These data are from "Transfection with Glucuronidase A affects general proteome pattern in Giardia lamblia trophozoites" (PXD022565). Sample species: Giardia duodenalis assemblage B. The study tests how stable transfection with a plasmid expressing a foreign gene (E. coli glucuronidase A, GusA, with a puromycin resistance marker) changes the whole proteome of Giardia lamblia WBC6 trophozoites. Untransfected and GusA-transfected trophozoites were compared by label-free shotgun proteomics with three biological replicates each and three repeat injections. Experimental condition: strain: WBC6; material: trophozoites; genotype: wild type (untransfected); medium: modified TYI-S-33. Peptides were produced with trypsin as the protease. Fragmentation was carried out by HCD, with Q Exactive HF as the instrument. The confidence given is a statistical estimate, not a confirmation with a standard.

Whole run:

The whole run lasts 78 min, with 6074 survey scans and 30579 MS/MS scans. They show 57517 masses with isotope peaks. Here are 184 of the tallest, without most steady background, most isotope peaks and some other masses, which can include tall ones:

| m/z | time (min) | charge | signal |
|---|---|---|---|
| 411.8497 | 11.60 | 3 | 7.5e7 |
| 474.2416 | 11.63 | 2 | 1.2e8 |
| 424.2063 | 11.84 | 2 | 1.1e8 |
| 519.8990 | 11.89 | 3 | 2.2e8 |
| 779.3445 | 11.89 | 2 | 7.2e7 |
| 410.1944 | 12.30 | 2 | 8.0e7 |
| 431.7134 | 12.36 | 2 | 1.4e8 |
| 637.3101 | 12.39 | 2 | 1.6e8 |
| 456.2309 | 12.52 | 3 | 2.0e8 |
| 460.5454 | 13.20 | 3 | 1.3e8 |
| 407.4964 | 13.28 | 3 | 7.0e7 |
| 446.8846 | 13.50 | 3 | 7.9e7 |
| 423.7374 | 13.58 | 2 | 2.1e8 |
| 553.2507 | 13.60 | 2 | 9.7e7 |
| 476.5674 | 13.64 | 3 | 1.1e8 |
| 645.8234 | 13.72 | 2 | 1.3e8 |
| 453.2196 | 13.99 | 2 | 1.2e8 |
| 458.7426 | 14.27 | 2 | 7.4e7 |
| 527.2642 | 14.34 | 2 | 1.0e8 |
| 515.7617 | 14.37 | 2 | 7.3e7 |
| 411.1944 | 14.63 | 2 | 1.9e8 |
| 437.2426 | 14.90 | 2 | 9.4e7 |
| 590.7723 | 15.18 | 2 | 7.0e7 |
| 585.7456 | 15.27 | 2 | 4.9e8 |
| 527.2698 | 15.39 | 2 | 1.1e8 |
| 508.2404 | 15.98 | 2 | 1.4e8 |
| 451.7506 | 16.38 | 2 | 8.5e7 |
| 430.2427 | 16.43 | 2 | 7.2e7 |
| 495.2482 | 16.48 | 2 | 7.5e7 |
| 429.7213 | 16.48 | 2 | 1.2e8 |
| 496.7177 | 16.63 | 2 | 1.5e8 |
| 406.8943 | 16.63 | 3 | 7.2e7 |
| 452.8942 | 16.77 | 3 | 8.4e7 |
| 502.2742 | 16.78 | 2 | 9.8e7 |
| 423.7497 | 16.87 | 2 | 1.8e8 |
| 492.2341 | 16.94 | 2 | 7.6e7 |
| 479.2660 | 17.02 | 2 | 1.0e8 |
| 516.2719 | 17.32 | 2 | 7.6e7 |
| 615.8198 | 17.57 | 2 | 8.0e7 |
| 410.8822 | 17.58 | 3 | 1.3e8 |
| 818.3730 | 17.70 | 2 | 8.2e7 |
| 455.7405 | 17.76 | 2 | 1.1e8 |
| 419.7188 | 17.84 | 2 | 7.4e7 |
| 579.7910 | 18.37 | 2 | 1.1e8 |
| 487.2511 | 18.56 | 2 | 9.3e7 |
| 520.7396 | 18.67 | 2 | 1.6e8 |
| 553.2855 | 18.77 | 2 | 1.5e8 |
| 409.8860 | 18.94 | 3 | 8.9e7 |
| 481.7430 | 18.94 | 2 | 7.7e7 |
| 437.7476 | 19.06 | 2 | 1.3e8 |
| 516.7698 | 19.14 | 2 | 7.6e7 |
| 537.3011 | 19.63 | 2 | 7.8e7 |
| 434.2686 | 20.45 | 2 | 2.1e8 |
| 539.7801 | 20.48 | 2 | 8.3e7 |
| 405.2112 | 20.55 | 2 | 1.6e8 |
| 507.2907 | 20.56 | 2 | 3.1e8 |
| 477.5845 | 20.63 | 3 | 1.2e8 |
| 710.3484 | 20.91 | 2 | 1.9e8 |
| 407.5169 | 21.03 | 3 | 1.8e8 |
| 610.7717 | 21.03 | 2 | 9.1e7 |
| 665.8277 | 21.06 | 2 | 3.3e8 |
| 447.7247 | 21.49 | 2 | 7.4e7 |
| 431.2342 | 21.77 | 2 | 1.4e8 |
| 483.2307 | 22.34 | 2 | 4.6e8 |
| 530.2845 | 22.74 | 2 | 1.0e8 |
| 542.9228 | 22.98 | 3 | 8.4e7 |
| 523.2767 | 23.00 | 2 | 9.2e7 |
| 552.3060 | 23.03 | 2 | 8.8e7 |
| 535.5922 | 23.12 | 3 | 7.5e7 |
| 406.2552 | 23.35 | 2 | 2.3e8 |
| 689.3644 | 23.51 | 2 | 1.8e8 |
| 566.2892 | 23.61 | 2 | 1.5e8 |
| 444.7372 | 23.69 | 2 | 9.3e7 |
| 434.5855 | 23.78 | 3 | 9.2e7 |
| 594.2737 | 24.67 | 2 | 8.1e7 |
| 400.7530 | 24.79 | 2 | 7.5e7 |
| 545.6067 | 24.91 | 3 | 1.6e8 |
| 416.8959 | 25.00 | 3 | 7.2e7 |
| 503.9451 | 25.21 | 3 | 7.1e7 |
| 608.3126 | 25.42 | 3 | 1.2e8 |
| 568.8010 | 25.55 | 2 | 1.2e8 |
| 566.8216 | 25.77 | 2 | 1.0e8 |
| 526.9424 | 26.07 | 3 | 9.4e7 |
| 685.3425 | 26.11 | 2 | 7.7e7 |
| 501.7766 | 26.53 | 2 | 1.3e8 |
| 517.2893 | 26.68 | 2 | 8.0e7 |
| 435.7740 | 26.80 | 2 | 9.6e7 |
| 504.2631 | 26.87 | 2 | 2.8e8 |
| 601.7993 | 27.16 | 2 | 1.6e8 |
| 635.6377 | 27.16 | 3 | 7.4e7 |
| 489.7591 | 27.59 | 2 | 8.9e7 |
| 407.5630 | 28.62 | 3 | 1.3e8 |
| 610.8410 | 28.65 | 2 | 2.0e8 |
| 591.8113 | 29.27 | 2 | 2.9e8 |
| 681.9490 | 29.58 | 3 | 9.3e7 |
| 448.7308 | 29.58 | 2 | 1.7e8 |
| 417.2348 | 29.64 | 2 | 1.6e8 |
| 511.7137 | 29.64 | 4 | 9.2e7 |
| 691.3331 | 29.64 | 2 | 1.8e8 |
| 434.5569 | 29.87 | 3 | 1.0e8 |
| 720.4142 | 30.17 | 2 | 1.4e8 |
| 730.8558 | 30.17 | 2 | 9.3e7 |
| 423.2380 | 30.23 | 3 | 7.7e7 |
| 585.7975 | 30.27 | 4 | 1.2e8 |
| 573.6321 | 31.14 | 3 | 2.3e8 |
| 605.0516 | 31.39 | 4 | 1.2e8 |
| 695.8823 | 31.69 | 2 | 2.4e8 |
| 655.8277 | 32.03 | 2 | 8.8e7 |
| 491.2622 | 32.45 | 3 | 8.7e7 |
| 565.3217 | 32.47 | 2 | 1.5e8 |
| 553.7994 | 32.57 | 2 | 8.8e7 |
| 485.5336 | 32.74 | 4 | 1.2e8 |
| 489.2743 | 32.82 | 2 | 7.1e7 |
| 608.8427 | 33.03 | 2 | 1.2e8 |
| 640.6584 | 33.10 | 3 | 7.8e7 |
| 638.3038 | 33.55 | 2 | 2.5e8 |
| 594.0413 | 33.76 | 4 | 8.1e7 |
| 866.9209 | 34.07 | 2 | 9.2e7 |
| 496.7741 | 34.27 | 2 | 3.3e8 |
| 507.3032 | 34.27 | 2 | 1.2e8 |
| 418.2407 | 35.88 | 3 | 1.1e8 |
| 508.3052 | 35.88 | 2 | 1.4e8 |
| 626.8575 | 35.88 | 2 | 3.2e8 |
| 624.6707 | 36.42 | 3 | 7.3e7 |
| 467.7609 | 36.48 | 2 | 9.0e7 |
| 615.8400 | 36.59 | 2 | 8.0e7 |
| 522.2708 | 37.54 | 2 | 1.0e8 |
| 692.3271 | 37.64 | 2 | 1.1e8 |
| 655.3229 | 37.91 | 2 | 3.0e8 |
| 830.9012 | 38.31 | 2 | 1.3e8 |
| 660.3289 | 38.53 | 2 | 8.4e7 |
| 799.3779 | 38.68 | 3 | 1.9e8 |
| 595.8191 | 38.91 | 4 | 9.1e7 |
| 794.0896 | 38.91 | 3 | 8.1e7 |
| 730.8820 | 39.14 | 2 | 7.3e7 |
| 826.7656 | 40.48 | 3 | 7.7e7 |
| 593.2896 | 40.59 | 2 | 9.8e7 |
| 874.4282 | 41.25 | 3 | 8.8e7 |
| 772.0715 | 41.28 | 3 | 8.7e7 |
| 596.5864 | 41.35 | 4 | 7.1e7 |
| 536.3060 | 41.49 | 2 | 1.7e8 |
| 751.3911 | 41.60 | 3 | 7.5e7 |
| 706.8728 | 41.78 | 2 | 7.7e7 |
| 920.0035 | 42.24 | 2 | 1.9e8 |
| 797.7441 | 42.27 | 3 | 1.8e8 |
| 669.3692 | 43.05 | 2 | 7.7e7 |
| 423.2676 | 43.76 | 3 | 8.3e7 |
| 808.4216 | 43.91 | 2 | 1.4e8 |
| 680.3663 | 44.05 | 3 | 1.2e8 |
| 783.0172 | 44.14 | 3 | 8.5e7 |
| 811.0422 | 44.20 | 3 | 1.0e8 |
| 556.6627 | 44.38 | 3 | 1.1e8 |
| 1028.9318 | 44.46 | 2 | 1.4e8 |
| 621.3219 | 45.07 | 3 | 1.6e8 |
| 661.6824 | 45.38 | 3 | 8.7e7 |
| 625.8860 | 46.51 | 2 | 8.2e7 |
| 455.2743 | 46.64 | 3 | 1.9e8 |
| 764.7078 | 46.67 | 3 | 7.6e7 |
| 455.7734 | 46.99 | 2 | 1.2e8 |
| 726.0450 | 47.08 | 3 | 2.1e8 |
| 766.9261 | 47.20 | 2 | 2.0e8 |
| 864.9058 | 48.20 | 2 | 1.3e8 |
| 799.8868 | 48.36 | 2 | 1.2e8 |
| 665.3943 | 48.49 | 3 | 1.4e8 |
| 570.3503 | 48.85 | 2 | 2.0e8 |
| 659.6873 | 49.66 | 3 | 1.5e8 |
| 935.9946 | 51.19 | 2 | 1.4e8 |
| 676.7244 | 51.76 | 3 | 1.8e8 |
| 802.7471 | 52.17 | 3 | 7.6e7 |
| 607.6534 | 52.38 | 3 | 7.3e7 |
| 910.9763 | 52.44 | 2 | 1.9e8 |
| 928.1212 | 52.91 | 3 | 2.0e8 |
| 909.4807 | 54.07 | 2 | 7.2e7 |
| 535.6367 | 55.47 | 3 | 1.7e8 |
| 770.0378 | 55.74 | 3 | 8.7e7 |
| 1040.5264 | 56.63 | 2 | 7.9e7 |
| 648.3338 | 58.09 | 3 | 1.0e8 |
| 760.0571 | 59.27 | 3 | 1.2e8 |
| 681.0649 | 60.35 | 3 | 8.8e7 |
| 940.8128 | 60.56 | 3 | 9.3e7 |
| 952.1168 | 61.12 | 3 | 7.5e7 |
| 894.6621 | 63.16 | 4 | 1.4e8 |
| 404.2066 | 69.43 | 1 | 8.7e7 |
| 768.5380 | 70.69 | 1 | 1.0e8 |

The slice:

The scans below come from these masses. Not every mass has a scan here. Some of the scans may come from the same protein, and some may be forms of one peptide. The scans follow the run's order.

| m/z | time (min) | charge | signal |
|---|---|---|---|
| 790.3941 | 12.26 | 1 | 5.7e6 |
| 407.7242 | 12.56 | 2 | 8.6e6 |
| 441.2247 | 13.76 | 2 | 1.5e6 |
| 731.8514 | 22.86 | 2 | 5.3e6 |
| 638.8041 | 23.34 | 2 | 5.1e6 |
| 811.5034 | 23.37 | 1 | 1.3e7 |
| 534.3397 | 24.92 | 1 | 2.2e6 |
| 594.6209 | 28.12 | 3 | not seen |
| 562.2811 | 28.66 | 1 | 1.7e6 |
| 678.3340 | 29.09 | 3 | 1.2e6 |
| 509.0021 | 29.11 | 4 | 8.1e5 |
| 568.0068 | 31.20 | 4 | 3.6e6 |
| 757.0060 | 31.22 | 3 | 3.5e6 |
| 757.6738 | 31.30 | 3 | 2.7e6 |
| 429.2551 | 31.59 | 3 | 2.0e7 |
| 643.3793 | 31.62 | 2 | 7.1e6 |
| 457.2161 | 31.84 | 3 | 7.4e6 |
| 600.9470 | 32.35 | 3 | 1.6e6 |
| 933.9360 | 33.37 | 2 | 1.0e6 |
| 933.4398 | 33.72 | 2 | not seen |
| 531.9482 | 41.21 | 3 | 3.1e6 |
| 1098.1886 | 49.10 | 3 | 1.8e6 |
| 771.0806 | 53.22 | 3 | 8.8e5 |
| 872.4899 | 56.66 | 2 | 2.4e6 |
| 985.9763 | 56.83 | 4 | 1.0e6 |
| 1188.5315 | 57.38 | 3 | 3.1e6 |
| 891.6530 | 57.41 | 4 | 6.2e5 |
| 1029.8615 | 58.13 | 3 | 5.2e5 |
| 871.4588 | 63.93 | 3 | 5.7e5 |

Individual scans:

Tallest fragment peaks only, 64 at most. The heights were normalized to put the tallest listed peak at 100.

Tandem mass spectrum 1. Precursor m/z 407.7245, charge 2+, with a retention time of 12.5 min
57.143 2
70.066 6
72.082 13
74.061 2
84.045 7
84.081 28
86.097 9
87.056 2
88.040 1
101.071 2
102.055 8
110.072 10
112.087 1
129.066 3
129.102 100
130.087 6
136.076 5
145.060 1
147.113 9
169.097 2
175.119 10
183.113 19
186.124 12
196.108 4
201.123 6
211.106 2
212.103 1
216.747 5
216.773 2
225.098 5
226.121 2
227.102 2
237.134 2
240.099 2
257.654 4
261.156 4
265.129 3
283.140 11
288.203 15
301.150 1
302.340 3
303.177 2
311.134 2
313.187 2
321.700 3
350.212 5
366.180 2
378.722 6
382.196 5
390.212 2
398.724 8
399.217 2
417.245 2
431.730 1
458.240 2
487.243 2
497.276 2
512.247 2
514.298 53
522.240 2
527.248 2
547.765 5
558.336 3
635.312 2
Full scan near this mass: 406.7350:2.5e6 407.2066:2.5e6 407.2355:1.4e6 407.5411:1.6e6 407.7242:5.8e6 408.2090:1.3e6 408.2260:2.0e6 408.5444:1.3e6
Peptide: DGKPELR (confidence 99%)
Assignments: {"immonium P": 70.066, "immonium E-H2O": 84.045, "immonium K-NH3": 84.081, "immonium L/I": 86.097, "a1": 88.040, "immonium E": 102.055, "immonium R-NH3": 112.087, "a2": 145.060, "y1": 175.119, "y4²⁺": 257.654, "b3-H2O": 283.140, "y2": 288.203, "b3": 301.150, "y5-NH3²⁺": 313.187, "y5²⁺": 321.700, "y6²⁺": 350.212, "precursor-H2O²⁺": 398.724, "y3": 417.245, "y4-NH3": 497.276, "y4": 514.298, "b5": 527.248}

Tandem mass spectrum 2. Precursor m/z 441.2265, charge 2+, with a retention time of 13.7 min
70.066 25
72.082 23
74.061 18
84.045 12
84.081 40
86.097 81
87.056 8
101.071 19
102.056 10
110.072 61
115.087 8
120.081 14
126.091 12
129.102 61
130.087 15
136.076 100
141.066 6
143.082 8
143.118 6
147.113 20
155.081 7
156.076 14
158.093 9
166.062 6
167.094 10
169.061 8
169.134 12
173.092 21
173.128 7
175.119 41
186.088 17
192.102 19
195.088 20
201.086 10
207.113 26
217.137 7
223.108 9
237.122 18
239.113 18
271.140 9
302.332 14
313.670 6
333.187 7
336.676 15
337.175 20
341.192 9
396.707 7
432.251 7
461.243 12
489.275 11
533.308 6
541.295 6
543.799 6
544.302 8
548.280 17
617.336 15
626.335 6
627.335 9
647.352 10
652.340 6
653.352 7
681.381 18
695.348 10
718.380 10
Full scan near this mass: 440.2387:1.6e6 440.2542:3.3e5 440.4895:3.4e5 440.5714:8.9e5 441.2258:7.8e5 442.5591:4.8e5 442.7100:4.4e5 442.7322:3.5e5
Peptide: YTNQISR (confidence 75%); or AYNTVGTR (confidence 15%); or something unlisted (confidence 10%)
More than one sequence is compatible with the scan.
Protein: Uncharacterized protein (QR46_3207, A0A132NS11), if the peptide is right
Assignments, taking the likeliest candidate: {"immonium T": 74.061, "immonium Q-NH3": 84.045, "immonium L/I": 86.097, "immonium N": 87.056, "immonium Q": 101.071, "immonium Y": 136.076, "y1-NH3": 158.093, "y1": 175.119, "a2": 237.122, "y5": 617.336, "y6": 718.380}

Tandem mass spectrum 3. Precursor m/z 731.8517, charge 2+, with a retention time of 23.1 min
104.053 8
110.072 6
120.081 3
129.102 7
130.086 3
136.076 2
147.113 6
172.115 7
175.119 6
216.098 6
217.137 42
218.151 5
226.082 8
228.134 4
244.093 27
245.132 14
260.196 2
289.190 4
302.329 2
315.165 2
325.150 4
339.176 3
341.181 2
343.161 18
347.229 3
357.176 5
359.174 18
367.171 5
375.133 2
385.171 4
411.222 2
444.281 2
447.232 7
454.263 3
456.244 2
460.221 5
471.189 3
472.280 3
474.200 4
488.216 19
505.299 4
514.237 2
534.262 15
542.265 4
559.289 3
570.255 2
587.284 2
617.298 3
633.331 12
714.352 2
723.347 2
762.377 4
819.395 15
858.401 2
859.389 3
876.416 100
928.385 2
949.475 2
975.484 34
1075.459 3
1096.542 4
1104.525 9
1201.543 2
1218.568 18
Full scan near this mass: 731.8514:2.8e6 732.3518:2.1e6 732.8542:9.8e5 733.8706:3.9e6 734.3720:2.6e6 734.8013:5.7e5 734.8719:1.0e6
Peptide: MINEVGGEVSGTNR (confidence 99%)
Protein: Serine/threonine-protein phosphatase (QR46_2386, A0A132NU74)
Assignments: {"immonium M": 104.053, "y1": 175.119, "TN internal": 216.098, "a2": 217.137, "NE-H2O internal": 226.082, "IN internal": 228.134, "NE internal": 244.093, "b2": 245.132, "NEV-H2O internal": 325.150, "NEV internal": 343.161, "INE internal": 357.176, "b3": 359.174, "y4": 447.232, "INEV internal": 456.244, "a4": 460.221, "b4-NH3": 471.189, "b4": 488.216, "y5": 534.262, "a5": 559.289, "b5-NH3": 570.255, "b5": 587.284, "y6": 633.331, "y7": 762.377, "y8": 819.395, "y9-H2O": 858.401, "y9-NH3": 859.389, "y9": 876.416, "y10": 975.484, "y11": 1104.525, "y12-NH3": 1201.543, "y12": 1218.568}

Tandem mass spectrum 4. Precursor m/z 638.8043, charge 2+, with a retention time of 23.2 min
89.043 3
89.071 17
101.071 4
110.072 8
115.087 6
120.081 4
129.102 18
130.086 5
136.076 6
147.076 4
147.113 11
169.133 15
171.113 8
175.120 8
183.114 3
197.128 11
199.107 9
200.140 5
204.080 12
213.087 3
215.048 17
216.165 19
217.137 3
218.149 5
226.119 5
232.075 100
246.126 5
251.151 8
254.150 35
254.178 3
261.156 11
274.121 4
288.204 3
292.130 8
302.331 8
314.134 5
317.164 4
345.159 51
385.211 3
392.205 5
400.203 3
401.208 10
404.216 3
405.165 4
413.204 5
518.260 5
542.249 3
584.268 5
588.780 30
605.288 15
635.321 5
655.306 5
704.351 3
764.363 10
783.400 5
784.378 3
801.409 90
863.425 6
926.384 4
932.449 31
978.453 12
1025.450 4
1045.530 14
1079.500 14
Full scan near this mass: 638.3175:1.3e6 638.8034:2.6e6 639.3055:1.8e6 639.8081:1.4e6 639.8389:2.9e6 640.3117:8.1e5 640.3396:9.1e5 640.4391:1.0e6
Peptide: AC(cam)IMPVSNGEAK (confidence 99%)
Protein: Serine/threonine-protein phosphatase (QR46_2386, A0A132NU74)
Assignments: {"y1-H2O": 129.102, "y1-NH3": 130.086, "y1": 147.113, "y2-H2O": 200.140, "a2": 204.080, "y2": 218.149, "b2": 232.075, "C(cam)I-CO internal": 246.126, "C(cam)I internal": 274.121, "a3": 317.164, "b3": 345.159, "y8-H2O²⁺": 392.205, "y8²⁺": 401.208, "y4": 404.216, "C(cam)IM internal": 405.165, "y5": 518.260, "PVSNGE internal": 584.268, "y6": 605.288, "y7": 704.351, "y8-H2O": 783.400, "y8-NH3": 784.378, "y8": 801.409, "y9": 932.449, "y10": 1045.530}
Probably co-isolated: VPTDVEC(cam)TINK/2 at m/z 638.32, with b2 197.128, y2 261.156, b4 413.204, y5 635.321, y6 764.363, y7 863.425, y8 978.453, y9 1079.500

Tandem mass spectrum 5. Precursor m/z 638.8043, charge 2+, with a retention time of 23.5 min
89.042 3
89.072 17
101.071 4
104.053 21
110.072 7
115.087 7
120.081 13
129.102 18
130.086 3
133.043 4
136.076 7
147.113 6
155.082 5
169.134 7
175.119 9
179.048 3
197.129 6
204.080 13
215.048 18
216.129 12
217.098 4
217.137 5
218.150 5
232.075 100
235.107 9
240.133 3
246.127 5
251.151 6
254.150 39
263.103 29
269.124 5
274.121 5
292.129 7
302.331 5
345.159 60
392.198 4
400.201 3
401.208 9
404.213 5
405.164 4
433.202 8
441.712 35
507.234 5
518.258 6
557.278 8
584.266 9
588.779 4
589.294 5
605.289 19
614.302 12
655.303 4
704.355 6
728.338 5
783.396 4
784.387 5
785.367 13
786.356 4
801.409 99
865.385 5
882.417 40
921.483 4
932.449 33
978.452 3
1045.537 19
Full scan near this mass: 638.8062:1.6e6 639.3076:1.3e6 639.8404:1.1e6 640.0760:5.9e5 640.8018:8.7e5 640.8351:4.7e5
Same precursor as scan 4 and at about the same time. Shared peaks include that scan's y4, y5, y6, y7, y8, y8²⁺, y9 and y10.
Peptide: AC(cam)IMPVSNGEAK (confidence 99%)
Protein: Serine/threonine-protein phosphatase (QR46_2386, A0A132NU74)
Assignments: {"immonium M": 104.053, "y1-H2O": 129.102, "y1-NH3": 130.086, "immonium C(cam)": 133.043, "y1": 147.113, "PV-CO internal": 169.134, "PV internal": 197.129, "a2": 204.080, "y2": 218.150, "b2": 232.075, "C(cam)I-CO internal": 246.127, "C(cam)I internal": 274.121, "b3": 345.159, "y8-H2O²⁺": 392.198, "y8²⁺": 401.208, "y4": 404.213, "C(cam)IM internal": 405.164, "y5": 518.258, "PVSNGE internal": 584.266, "y6": 605.289, "y7": 704.355, "y8-H2O": 783.396, "y8-NH3": 784.387, "y8": 801.409, "y9": 932.449, "y10": 1045.537}

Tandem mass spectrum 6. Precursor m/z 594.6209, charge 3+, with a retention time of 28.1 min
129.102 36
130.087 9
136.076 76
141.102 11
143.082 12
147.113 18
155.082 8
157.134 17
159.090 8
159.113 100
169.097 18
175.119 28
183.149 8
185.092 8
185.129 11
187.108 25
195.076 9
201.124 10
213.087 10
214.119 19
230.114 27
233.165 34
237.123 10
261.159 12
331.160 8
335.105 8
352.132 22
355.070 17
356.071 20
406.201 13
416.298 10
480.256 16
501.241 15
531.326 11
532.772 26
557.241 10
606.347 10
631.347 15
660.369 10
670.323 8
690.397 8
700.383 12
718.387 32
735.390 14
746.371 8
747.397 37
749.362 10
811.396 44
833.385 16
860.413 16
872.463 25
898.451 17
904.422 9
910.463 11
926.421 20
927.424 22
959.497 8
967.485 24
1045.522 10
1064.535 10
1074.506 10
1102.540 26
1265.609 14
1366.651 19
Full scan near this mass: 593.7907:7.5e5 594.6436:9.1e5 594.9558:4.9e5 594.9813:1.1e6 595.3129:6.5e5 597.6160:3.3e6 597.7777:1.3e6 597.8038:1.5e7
Peptide: SVTQTYGFYEETTKK (confidence 90%)
Protein: Serine/threonine-protein phosphatase (QR46_2386, A0A132NU74)
Assignments: {"y1-H2O": 129.102, "y1-NH3": 130.087, "immonium Y": 136.076, "y1": 147.113, "a2": 159.113, "b2-H2O": 169.097, "b2": 187.108, "TQT internal": 331.160, "y5": 606.347, "y6": 735.390, "y7": 898.451, "y8": 1045.522, "y9": 1102.540, "y10": 1265.609, "y11": 1366.651}

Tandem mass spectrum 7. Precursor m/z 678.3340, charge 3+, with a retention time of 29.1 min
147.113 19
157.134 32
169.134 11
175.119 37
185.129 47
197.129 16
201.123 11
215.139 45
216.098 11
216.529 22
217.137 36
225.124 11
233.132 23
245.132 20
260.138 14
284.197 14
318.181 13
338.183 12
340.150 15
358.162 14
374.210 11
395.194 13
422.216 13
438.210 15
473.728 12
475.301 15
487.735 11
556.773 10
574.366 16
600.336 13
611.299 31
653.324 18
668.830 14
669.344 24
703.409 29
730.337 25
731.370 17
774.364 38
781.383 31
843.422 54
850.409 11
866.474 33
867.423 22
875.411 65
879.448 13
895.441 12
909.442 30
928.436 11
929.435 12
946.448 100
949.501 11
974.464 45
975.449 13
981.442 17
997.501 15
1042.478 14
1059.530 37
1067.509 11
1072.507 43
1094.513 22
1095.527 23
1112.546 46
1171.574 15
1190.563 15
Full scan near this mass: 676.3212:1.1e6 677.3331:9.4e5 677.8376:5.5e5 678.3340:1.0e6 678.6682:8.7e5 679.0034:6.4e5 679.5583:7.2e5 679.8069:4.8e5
Peptide: NEKGETALMIATYNNHAR (confidence 99%)
Assignments: {"y1": 175.119, "a2": 216.098, "b8²⁺": 422.216, "y7²⁺": 438.210, "y8²⁺": 473.728, "b9²⁺": 487.735, "y5": 611.299, "b7": 730.337, "y6": 774.364, "b8": 843.422, "y7": 875.411, "y8-H2O": 928.436, "y8-H2O iso1": 929.435, "y8": 946.448, "b9": 974.464, "y9": 1059.530, "y10": 1190.563}

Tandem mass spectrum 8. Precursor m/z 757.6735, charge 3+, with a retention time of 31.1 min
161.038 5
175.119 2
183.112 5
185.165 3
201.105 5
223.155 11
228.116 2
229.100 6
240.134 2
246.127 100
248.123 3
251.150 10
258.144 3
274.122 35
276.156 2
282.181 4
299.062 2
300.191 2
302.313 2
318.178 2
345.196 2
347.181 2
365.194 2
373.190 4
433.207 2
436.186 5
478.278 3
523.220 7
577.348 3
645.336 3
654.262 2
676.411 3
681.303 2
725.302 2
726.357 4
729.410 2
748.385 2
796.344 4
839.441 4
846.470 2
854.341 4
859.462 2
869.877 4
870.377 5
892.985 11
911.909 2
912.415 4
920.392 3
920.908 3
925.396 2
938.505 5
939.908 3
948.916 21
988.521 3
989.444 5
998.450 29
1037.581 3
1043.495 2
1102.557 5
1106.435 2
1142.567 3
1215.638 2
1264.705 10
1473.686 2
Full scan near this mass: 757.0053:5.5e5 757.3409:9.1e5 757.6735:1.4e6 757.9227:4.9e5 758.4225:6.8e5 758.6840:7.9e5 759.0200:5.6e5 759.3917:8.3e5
Peptide: C(cam)IVGTFTEVRHDEAMSC(cam)EK with an M+2 precursor (confidence 99%)
Assignments: {"a2": 246.127, "y2-H2O": 258.144, "b2": 274.122, "y2": 276.156, "a3": 345.196, "b3": 373.190, "y3": 436.186, "y4": 523.220, "y5": 654.262, "y11²⁺": 681.303, "y6": 725.302, "y13²⁺": 796.344, "y7": 854.341, "y14²⁺": 869.877, "y14²⁺ iso1": 870.377, "y15²⁺": 920.392, "y16-H2O²⁺": 939.908, "y16²⁺": 948.916, "y17-H2O²⁺": 989.444, "y17²⁺": 998.450, "y9": 1106.435}

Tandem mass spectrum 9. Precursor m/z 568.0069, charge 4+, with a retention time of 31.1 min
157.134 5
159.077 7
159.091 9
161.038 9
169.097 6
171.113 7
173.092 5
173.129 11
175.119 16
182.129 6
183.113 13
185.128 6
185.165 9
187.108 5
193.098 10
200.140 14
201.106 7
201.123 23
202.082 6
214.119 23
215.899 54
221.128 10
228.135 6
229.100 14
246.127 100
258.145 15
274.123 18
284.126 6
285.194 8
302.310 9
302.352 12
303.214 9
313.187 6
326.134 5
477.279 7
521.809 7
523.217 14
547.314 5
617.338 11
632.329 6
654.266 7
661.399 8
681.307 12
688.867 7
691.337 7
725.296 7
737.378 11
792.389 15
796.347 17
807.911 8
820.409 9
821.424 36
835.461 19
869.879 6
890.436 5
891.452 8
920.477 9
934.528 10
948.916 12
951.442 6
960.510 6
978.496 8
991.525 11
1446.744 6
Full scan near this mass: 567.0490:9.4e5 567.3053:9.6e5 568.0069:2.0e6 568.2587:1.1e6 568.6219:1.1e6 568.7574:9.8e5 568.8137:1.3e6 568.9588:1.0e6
Peptide: C(cam)IVGTFTEVRHDEAMSC(cam)EK (confidence 90%)
Assignments: {"a2": 246.127, "y2-H2O": 258.145, "b2": 274.123, "y4": 523.217, "y5": 654.266, "y11²⁺": 681.307, "y6": 725.296, "y13²⁺": 796.347, "y14²⁺": 869.879, "y16²⁺": 948.916}

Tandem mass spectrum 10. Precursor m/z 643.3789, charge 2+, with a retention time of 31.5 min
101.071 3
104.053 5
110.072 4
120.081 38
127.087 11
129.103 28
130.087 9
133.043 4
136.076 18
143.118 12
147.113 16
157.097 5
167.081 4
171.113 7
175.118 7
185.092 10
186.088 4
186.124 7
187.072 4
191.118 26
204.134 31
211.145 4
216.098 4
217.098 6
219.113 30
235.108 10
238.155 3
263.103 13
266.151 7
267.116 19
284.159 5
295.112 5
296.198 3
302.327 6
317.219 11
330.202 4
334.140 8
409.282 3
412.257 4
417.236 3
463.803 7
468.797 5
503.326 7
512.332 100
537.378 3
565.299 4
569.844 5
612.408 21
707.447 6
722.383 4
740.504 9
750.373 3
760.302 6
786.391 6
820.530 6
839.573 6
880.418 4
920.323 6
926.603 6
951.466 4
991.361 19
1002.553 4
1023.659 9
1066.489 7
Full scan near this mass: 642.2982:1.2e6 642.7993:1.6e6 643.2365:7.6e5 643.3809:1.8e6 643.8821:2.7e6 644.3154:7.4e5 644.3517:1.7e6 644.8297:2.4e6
Peptide: FDPSVKPVVLGK (confidence 99%)
Assignments: {"immonium F": 120.081, "y1-H2O": 129.103, "y1-NH3": 130.087, "LG-CO internal": 143.118, "y1": 147.113, "PS-CO internal": 157.097, "PS-H2O internal": 167.081, "LG internal": 171.113, "PS internal": 185.092, "y2-H2O": 186.124, "y2": 204.134, "a2": 235.108, "b2": 263.103, "PSV-H2O internal": 266.151, "PSV internal": 284.159, "PVV internal": 296.198, "y3": 317.219, "PVVL internal": 409.282, "PSVK internal": 412.257, "y9²⁺": 463.803, "y10-H2O²⁺": 503.326, "y10²⁺": 512.332, "y11²⁺": 569.844, "y6": 612.408, "y7": 740.504, "y8": 839.573, "y9": 926.603, "y10": 1023.659}

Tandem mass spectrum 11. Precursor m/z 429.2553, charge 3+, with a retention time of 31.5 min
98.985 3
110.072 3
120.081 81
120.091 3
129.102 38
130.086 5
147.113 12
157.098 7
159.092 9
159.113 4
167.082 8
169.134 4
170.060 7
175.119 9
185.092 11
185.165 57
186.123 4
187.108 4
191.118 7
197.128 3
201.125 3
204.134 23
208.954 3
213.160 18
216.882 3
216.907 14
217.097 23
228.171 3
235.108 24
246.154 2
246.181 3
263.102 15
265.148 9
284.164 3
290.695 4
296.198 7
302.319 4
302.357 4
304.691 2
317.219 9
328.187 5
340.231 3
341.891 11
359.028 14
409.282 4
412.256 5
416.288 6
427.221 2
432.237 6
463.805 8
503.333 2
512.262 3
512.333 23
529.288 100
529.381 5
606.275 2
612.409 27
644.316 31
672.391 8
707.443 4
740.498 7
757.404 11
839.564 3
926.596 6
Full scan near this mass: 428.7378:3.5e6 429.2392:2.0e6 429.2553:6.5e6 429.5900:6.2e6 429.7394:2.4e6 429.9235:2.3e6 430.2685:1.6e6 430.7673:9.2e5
Same neutral mass as scan 10, in a different charge state and at about the same time. Shared peaks include scan 10's y2, y3, y6, y7, y8, y9, y9²⁺ and y10²⁺.
Peptide: FDPSVKPVVLGK (confidence 99%)
Assignments: {"immonium F": 120.081, "y1-H2O": 129.102, "y1-NH3": 130.086, "y1": 147.113, "y3²⁺": 159.113, "y2-H2O": 186.123, "y2-NH3": 187.108, "y2": 204.134, "a2": 235.108, "b2": 263.102, "PVV internal": 296.198, "y3": 317.219, "y10³⁺": 341.891, "PVVL internal": 409.282, "PSVK internal": 412.256, "y4": 416.288, "b8-NH3²⁺": 427.221, "y9²⁺": 463.805, "y10-H2O²⁺": 503.333, "y10²⁺": 512.333, "y6": 612.409, "y7": 740.498, "y8": 839.564, "y9": 926.596}
Probably co-isolated: VLDPWAR/2 at m/z 428.74, with y1 175.119, b2 213.160, y2 246.154, b3 328.187, y3 432.237, y4 529.288, y5 644.316, y6 757.404

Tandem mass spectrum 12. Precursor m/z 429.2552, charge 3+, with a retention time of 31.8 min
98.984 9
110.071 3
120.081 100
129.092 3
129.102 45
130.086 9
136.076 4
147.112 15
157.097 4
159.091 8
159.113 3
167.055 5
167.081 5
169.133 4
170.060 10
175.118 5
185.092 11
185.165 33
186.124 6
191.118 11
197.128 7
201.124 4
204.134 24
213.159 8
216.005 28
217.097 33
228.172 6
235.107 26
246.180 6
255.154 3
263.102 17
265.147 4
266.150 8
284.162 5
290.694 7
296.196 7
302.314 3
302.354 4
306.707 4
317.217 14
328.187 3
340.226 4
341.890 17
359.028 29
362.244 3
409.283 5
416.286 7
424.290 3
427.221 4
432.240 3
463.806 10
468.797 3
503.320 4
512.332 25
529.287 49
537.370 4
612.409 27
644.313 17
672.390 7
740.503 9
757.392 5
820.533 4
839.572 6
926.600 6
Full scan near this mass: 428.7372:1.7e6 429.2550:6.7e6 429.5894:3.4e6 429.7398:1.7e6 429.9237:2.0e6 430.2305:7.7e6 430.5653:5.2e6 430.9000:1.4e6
Same precursor as scan 11 and at about the same time. Shared peaks include scan 11's y4, y6, y7, y8, y9, y9²⁺, y10²⁺ and y10³⁺.
Peptide: FDPSVKPVVLGK (confidence 99%)
Assignments: {"immonium F": 120.081, "y1-H2O": 129.102, "y1-NH3": 130.086, "y1": 147.112, "PS-CO internal": 157.097, "y3²⁺": 159.113, "PS-H2O internal": 167.081, "PV-CO internal": 169.133, "PS internal": 185.092, "VL-CO internal": 185.165, "y2-H2O": 186.124, "PV internal": 197.128, "y2": 204.134, "VL internal": 213.159, "VK internal": 228.172, "a2": 235.107, "b2": 263.102, "PSV-H2O internal": 266.150, "PSV internal": 284.162, "PVV internal": 296.196, "y6²⁺": 306.707, "y3": 317.217, "y10³⁺": 341.890, "y7-NH3²⁺": 362.244, "PVVL internal": 409.283, "y4": 416.286, "VKPV internal": 424.290, "b8-NH3²⁺": 427.221, "y9²⁺": 463.806, "y10-H2O²⁺": 503.320, "y10²⁺": 512.332, "y6": 612.409, "y7": 740.503, "y8": 839.572, "y9": 926.600}

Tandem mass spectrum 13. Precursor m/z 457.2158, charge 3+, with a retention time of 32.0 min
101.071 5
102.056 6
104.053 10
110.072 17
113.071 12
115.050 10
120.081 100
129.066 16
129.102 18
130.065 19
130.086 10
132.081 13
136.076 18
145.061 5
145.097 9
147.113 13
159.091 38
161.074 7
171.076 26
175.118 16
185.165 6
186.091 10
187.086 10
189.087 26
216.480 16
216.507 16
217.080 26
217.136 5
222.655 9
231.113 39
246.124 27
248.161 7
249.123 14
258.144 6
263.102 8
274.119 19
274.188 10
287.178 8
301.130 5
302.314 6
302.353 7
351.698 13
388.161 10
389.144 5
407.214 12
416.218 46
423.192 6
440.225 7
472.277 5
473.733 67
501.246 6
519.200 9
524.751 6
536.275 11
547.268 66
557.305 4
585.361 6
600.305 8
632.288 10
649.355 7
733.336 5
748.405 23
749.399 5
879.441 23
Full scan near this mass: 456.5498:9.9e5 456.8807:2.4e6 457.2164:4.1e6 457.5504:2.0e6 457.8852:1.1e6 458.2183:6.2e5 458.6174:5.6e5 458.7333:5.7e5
Peptide: EFFDEEELRR (confidence 99%)
Protein: Serine/threonine-protein phosphatase (QR46_2386, A0A132NU74)
Assignments: {"a1": 102.056, "immonium F": 120.081, "y1": 175.118, "y3²⁺": 222.655, "a2": 249.123, "y4²⁺": 287.178, "y5²⁺": 351.698, "y6-H2O²⁺": 407.214, "y6²⁺": 416.218, "y7²⁺": 473.733, "y8²⁺": 547.268}

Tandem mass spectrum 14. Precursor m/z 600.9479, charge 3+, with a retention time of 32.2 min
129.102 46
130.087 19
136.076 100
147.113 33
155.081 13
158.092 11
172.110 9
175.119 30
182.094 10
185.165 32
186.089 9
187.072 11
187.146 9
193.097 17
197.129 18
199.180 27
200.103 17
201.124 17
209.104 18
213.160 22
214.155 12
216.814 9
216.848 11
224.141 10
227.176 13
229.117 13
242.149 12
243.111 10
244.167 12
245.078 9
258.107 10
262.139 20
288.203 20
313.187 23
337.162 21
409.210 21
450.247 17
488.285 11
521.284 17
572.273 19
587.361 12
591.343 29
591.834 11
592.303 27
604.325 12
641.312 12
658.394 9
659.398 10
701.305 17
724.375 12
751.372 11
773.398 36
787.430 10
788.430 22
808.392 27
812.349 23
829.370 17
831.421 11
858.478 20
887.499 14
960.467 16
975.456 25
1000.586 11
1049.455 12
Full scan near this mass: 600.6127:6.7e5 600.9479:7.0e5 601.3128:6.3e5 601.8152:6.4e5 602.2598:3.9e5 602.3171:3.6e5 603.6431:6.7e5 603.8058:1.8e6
Peptide: AHQLATEGYQEYFDK with an M+1 precursor (confidence 99%)
Protein: Serine/threonine-protein phosphatase (QR46_2386, A0A132NU74)
Assignments: {"y1-H2O": 129.102, "y1-NH3": 130.087, "immonium Y": 136.076, "y1": 147.113, "b2": 209.104, "y2": 262.139, "QLA internal": 313.187, "b3": 337.162, "y3": 409.210, "b4": 450.247, "b5": 521.284, "y4": 572.273, "b6-H2O": 604.325, "y5": 701.305, "b7": 751.372, "b8": 808.392, "y6-NH3": 812.349, "y6": 829.370, "y8": 1049.455}

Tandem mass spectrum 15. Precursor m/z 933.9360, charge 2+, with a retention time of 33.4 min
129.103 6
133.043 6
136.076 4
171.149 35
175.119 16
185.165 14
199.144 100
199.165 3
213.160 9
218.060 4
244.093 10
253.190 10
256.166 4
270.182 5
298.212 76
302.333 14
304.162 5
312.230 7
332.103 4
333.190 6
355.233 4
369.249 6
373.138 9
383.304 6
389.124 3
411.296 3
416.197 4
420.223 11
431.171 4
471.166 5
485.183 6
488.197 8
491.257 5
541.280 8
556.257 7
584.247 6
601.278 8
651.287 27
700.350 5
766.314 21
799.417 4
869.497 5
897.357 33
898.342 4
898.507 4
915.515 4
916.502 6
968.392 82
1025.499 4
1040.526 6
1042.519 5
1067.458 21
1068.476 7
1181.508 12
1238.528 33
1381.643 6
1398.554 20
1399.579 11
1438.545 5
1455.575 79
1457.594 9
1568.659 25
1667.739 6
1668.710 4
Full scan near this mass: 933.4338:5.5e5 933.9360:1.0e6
Peptide: VVVIGC(cam)GNVAMDC(cam)ASSAR with an M+1 precursor (confidence 99%)
Assignments: {"immonium C(cam)": 133.043, "a2": 171.149, "y1": 175.119, "VI-CO internal": 185.165, "b2": 199.144, "VI internal": 213.160, "GC(cam) internal": 218.060, "VIG internal": 270.182, "b3": 298.212, "VVI internal": 312.230, "C(cam)GN internal": 332.103, "y3": 333.190, "VVIG internal": 369.249, "a4": 383.304, "GC(cam)GN internal": 389.124, "b4": 411.296, "NVAM internal": 416.197, "y4": 420.223, "C(cam)GNV internal": 431.171, "y5": 491.257, "y6": 651.287, "y7": 766.314, "b8": 799.417, "y8": 897.357, "y9": 968.392, "y10": 1067.458, "y11": 1181.508, "y12": 1238.528, "y13": 1398.554, "y14-NH3": 1438.545, "y14": 1455.575, "y15": 1568.659, "y16": 1667.739}

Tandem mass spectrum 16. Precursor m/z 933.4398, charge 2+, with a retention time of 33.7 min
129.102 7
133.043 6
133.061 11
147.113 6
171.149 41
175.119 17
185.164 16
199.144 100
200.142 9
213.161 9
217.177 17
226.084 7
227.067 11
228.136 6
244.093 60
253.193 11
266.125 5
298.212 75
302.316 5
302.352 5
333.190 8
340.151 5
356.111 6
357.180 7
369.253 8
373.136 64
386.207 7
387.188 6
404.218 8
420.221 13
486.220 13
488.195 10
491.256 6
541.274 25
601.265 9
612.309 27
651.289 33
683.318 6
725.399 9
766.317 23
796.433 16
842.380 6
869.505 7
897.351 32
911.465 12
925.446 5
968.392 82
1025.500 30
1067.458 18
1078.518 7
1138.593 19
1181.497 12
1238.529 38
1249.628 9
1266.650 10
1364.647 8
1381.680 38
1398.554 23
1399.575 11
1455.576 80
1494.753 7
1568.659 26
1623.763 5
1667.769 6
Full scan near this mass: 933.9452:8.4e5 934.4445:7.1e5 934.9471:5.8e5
Peptide: VVVIGC(cam)GNVAMDC(cam)ASSAR (confidence 99%)
Assignments: {"immonium C(cam)": 133.043, "a2": 171.149, "y1": 175.119, "VI-CO internal": 185.164, "b2": 199.144, "VI internal": 213.161, "b3": 298.212, "y3": 333.190, "y4": 420.221, "y5": 491.256, "y6": 651.289, "y7": 766.317, "y8": 897.351, "y9": 968.392, "y10": 1067.458, "y11": 1181.497, "y12": 1238.529, "y13": 1398.554, "y14": 1455.576, "y15": 1568.659}

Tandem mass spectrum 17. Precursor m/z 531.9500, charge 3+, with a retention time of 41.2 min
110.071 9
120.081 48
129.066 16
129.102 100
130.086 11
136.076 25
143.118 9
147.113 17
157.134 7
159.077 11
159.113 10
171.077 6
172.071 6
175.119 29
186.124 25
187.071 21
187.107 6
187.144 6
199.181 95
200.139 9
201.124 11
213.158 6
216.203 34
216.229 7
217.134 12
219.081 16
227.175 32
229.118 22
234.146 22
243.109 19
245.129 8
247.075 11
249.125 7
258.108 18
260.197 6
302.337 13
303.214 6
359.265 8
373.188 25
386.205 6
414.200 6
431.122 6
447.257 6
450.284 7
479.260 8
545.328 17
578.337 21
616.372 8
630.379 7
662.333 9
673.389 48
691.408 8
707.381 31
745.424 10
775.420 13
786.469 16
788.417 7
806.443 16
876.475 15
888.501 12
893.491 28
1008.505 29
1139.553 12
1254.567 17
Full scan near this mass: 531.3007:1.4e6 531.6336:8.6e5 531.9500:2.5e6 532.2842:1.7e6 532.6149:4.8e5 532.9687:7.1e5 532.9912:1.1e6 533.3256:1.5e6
Peptide: ILIDMDSVEQFKR (confidence 99%)
Assignments: {"immonium F": 120.081, "y1": 175.119, "a2": 199.181, "y3-NH3²⁺": 217.134, "b2": 227.175, "y2": 303.214, "y3": 450.284, "y4": 578.337, "y5": 707.381, "y6": 806.443, "y7": 893.491, "y8": 1008.505, "y9": 1139.553, "y10": 1254.567}

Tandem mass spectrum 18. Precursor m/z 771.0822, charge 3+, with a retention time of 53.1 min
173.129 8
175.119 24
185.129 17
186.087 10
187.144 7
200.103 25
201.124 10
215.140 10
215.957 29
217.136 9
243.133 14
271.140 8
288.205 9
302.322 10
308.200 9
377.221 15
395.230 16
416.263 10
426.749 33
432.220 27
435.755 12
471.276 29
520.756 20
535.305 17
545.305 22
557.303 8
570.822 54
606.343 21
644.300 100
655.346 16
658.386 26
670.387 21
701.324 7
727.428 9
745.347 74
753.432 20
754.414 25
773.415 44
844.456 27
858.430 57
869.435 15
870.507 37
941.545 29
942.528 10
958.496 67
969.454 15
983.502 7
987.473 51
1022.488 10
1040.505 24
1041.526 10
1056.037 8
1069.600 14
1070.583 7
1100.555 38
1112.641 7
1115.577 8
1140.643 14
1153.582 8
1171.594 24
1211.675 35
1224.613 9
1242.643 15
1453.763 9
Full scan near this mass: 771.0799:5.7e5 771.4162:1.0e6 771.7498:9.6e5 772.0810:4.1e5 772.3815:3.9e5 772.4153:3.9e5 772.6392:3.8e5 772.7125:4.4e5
Peptide: RASELLTVAQAALELTPDQER (confidence 99%)
Assignments: {"TV-CO internal": 173.129, "y1": 175.119, "AL internal": 185.129, "LT-CO internal": 187.144, "AQ internal": 200.103, "TV internal": 201.124, "LT internal": 215.140, "EL internal": 243.133, "AQA internal": 271.140, "b7-H2O²⁺": 377.221, "b8-H2O²⁺": 426.749, "y3": 432.220, "b8²⁺": 435.755, "b9²⁺": 471.276, "b10²⁺": 535.305, "b5": 557.303, "b11²⁺": 570.822, "b12²⁺": 606.343, "y5": 644.300, "b6": 670.387, "y6": 745.347, "b7-H2O": 753.432, "b7-NH3": 754.414, "y7": 858.430, "b8": 870.507, "b9": 941.545, "y8-H2O": 969.454, "y8": 987.473, "b10": 1069.600, "y9": 1100.555, "a11": 1112.641, "b11": 1140.643, "y10-H2O": 1153.582, "y10": 1171.594, "b12": 1211.675, "y11-H2O": 1224.613, "y11": 1242.643}

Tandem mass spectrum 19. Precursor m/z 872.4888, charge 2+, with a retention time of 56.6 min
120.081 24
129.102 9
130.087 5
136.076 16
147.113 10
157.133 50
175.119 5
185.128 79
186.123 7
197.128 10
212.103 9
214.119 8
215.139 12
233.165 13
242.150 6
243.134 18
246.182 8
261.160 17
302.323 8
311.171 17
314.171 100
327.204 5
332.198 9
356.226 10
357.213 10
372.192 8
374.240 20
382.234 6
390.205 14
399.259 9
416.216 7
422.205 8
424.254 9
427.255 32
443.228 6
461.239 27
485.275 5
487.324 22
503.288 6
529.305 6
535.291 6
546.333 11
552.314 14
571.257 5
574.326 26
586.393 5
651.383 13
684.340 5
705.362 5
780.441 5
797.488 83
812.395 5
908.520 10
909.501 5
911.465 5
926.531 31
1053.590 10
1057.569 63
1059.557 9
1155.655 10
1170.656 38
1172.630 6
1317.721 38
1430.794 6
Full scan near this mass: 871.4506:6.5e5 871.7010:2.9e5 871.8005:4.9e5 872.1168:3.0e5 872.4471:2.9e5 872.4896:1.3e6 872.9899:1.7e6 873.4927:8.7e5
Peptide: AIEIFIMEPNVLQVK (confidence 99%)
Protein: Serine/threonine-protein phosphatase (QR46_2386, A0A132NU74)
Assignments: {"immonium F": 120.081, "y1-H2O": 129.102, "y1-NH3": 130.087, "y1": 147.113, "a2": 157.133, "b2": 185.128, "NV-CO internal": 186.123, "PN internal": 212.103, "NV internal": 214.119, "IE-CO internal": 215.139, "IF-CO internal": 233.165, "LQ internal": 242.150, "IE internal": 243.134, "y2": 246.182, "IF internal": 261.160, "PNV internal": 311.171, "b3": 314.171, "NVL internal": 327.204, "y3-H2O": 356.226, "y3-NH3": 357.213, "EIF-H2O internal": 372.192, "y3": 374.240, "EIF internal": 390.205, "a4": 399.259, "PNVL internal": 424.254, "b4": 427.255, "y4": 487.324, "IEIF internal": 503.288, "a5": 546.333, "PNVLQ internal": 552.314, "b5": 574.326, "y5": 586.393, "PNVLQV internal": 651.383, "y7": 797.488, "y8-H2O": 908.520, "y8-NH3": 909.501, "y8": 926.531, "y9": 1057.569, "y10": 1170.656, "y11": 1317.721}

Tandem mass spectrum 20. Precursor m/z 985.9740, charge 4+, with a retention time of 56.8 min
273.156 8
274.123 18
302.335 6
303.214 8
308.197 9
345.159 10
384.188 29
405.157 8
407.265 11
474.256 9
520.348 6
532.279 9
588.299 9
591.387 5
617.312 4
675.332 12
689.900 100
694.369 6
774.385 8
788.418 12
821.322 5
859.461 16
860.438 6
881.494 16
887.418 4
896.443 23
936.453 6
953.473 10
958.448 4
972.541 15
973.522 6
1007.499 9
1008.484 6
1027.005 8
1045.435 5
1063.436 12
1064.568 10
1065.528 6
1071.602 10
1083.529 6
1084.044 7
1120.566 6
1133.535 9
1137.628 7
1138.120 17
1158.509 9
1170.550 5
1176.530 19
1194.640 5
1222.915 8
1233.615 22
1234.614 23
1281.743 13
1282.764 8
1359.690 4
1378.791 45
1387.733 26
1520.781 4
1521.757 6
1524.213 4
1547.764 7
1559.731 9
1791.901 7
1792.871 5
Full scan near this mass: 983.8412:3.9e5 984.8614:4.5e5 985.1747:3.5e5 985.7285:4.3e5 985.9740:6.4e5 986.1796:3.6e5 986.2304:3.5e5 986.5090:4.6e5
Peptide: C(cam)IATFSNVHSGGPVSC(cam)VLFNPFC(cam)PGLLASTC(cam)IGDRK with an M+2 precursor (confidence 60%); or C(cam)IATFSN(deam)VHSGGPVSC(cam)VLFNPFC(cam)PGLLASTC(cam)IGDRK with an M+1 precursor (confidence 30%); or something unlisted (confidence 10%)
The 1 Da shift has two readings: isotope or deamidation.
Assignments, taking the likeliest candidate: {"b2": 274.123, "y2": 303.214, "b3": 345.159, "PFC(cam) internal": 405.157, "y13²⁺": 694.369, "y14²⁺": 774.385, "b17²⁺": 887.418, "y16²⁺": 896.443, "y8": 936.453, "y17²⁺": 953.473, "y9": 1007.499, "b19-H2O²⁺": 1008.484, "y18²⁺": 1027.005, "y19²⁺": 1083.529, "y10": 1120.566, "y13": 1387.733, "y14": 1547.764, "y16": 1791.901}

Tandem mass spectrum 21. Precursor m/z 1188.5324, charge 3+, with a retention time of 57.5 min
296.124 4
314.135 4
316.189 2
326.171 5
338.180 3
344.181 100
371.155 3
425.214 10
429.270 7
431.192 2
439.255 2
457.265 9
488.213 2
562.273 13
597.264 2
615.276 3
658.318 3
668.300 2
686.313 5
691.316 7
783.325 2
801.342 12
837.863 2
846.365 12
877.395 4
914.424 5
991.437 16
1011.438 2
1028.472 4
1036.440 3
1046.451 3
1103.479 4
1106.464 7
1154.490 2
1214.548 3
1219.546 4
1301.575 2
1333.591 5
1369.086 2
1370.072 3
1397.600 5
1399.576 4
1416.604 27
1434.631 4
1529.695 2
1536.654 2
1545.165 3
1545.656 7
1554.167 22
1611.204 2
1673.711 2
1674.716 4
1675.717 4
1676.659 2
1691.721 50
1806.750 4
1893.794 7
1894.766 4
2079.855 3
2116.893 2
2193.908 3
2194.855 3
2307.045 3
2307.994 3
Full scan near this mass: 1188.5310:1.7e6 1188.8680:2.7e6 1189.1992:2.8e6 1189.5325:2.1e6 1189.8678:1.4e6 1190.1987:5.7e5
Peptide: TIEIPSEGPFADLNWSDPC(cam)TNLDNWEHSYR (confidence 99%)
Protein: Serine/threonine-protein phosphatase (QR46_2386, A0A132NU74)
Assignments: {"PSE-H2O internal": 296.124, "PSE internal": 314.135, "a3": 316.189, "b3-H2O": 326.171, "y2": 338.180, "b3": 344.181, "PSEG internal": 371.155, "y3": 425.214, "a4": 429.270, "EGPF internal": 431.192, "b4-H2O": 439.255, "b4": 457.265, "y4": 562.273, "PSEGPF internal": 615.276, "PFADLN internal": 658.318, "y5": 691.316, "y13²⁺": 846.365, "y6": 877.395, "y7": 991.437, "y8": 1106.464, "y9": 1219.546, "y10": 1333.591, "y22²⁺": 1369.086, "y23²⁺": 1397.600, "y11": 1434.631, "y26-H2O²⁺": 1545.165, "y26-NH3²⁺": 1545.656, "y26²⁺": 1554.167, "y13-H2O": 1673.711, "y13-H2O iso1": 1674.716, "y13-H2O iso2": 1675.717, "y13": 1691.721, "y14": 1806.750, "y15": 1893.794, "y16": 2079.855, "y17": 2193.908}

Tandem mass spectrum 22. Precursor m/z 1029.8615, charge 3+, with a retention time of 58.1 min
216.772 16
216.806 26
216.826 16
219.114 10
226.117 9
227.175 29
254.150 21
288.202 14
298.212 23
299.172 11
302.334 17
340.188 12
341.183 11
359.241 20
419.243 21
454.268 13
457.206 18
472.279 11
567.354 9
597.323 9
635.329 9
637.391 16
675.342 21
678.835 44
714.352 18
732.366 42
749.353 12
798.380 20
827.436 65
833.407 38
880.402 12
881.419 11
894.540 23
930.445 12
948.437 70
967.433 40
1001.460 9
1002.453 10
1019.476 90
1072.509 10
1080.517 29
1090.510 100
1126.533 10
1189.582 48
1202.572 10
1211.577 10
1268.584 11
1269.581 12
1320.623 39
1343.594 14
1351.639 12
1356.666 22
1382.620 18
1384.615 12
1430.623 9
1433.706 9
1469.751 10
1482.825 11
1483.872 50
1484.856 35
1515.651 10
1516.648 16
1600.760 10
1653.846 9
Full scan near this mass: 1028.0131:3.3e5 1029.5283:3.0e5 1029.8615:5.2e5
Peptide: LLAPLESGITTDTGVNALMVAADTGSNDALR with an M+1 precursor (confidence 99%)
Assignments: {"b2": 227.175, "y2": 288.202, "b3": 298.212, "NAL internal": 299.172, "PLE internal": 340.188, "y3": 359.241, "PLESGI internal": 597.323, "b6": 637.391, "y6": 675.342, "y7-H2O": 714.352, "y7": 732.366, "y8": 833.407, "y9": 948.437, "y10-H2O": 1001.460, "y10-NH3": 1002.453, "y10": 1019.476, "y11-H2O": 1072.509, "y11": 1090.510, "y12": 1189.582, "y13": 1320.623, "y14": 1433.706}

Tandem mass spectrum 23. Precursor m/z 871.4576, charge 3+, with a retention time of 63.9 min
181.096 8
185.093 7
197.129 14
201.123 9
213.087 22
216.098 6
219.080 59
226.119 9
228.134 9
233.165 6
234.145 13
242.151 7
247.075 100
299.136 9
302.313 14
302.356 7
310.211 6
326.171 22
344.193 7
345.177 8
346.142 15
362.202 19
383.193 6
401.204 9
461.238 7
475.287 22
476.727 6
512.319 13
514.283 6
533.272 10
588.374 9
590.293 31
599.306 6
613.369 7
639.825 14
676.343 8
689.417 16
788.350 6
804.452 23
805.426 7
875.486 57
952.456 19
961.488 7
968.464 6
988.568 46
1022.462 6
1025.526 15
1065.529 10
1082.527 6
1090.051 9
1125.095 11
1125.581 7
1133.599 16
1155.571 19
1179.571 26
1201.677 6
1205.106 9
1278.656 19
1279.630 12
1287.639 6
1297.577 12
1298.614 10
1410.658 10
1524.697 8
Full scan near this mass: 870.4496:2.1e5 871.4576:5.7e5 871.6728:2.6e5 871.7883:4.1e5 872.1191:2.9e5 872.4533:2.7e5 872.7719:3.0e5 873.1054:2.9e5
Peptide: DMVPVINHDFELNVIADTILQSK with an M+1 precursor (confidence 99%)
Assignments: {"VP internal": 197.129, "QS internal": 216.098, "a2": 219.080, "IN internal": 228.134, "y2": 234.145, "LQ internal": 242.151, "b2": 247.075, "PVI internal": 310.211, "y3-H2O": 344.193, "y3-NH3": 345.177, "b3": 346.142, "y3": 362.202, "IADT internal": 401.204, "y4": 475.287, "y5": 588.374, "PVINHD internal": 676.343, "y6": 689.417, "y7": 804.452, "y8": 875.486, "y9": 988.568, "y20-NH3²⁺": 1125.095, "b20²⁺": 1125.581, "y20²⁺": 1133.599, "y11": 1201.677, "b11": 1297.577, "b12": 1410.658, "b13": 1524.697}

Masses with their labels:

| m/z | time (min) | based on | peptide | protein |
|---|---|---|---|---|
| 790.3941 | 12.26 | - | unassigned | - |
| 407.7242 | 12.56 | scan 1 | DGKPELR | - |
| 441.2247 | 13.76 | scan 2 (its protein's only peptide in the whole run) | YTNQISR (uncertain) | Uncharacterized protein (A0A132NS11), if the peptide is right (rests on one peptide) |
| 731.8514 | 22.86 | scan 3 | MINEVGGEVSGTNR | Serine/threonine-protein phosphatase (A0A132NU74) |
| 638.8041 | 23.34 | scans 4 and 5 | AC(cam)IMPVSNGEAK | Serine/threonine-protein phosphatase (A0A132NU74) |
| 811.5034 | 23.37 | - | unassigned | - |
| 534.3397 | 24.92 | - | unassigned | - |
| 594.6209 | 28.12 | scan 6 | SVTQTYGFYEETTKK | Serine/threonine-protein phosphatase (A0A132NU74) |
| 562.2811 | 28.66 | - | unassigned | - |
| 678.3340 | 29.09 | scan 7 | NEKGETALMIATYNNHAR | - |
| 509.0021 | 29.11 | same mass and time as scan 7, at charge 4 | NEKGETALMIATYNNHAR | - |
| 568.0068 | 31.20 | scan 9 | C(cam)IVGTFTEVRHDEAMSC(cam)EK | - |
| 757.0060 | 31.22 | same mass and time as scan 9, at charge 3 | C(cam)IVGTFTEVRHDEAMSC(cam)EK | - |
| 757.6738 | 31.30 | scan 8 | C(cam)IVGTFTEVRHDEAMSC(cam)EK with an M+2 precursor | - |
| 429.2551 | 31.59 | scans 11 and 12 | FDPSVKPVVLGK | - |
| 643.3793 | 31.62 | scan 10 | FDPSVKPVVLGK | - |
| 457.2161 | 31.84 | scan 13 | EFFDEEELRR | Serine/threonine-protein phosphatase (A0A132NU74) |
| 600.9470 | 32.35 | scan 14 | AHQLATEGYQEYFDK with an M+1 precursor | Serine/threonine-protein phosphatase (A0A132NU74) |
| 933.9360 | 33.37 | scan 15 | VVVIGC(cam)GNVAMDC(cam)ASSAR with an M+1 precursor | - |
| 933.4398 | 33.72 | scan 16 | VVVIGC(cam)GNVAMDC(cam)ASSAR | - |
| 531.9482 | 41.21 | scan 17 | ILIDMDSVEQFKR | - |
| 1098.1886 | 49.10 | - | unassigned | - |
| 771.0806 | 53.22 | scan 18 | RASELLTVAQAALELTPDQER | - |
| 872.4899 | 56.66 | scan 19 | AIEIFIMEPNVLQVK | Serine/threonine-protein phosphatase (A0A132NU74) |
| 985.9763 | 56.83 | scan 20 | C(cam)IATFSNVHSGGPVSC(cam)VLFNPFC(cam)PGLLASTC(cam)IGDRK with an M+2 precursor (uncertain) | - |
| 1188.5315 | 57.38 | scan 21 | TIEIPSEGPFADLNWSDPC(cam)TNLDNWEHSYR | Serine/threonine-protein phosphatase (A0A132NU74) |
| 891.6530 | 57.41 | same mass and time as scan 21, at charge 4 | TIEIPSEGPFADLNWSDPC(cam)TNLDNWEHSYR | Serine/threonine-protein phosphatase (A0A132NU74) |
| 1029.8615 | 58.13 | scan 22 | LLAPLESGITTDTGVNALMVAADTGSNDALR with an M+1 precursor | - |
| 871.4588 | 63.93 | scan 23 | DMVPVINHDFELNVIADTILQSK with an M+1 precursor | - |

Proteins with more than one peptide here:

- Scans 3, 4, 5, 6, 13, 14, 19 and 21: 7 peptides of Serine/threonine-protein phosphatase (QR46_2386, A0A132NU74). These scans cover residues 12-21, 26-40, 62-75, 118-132, 182-211, 237-251 and 270-281 of its 308 residues.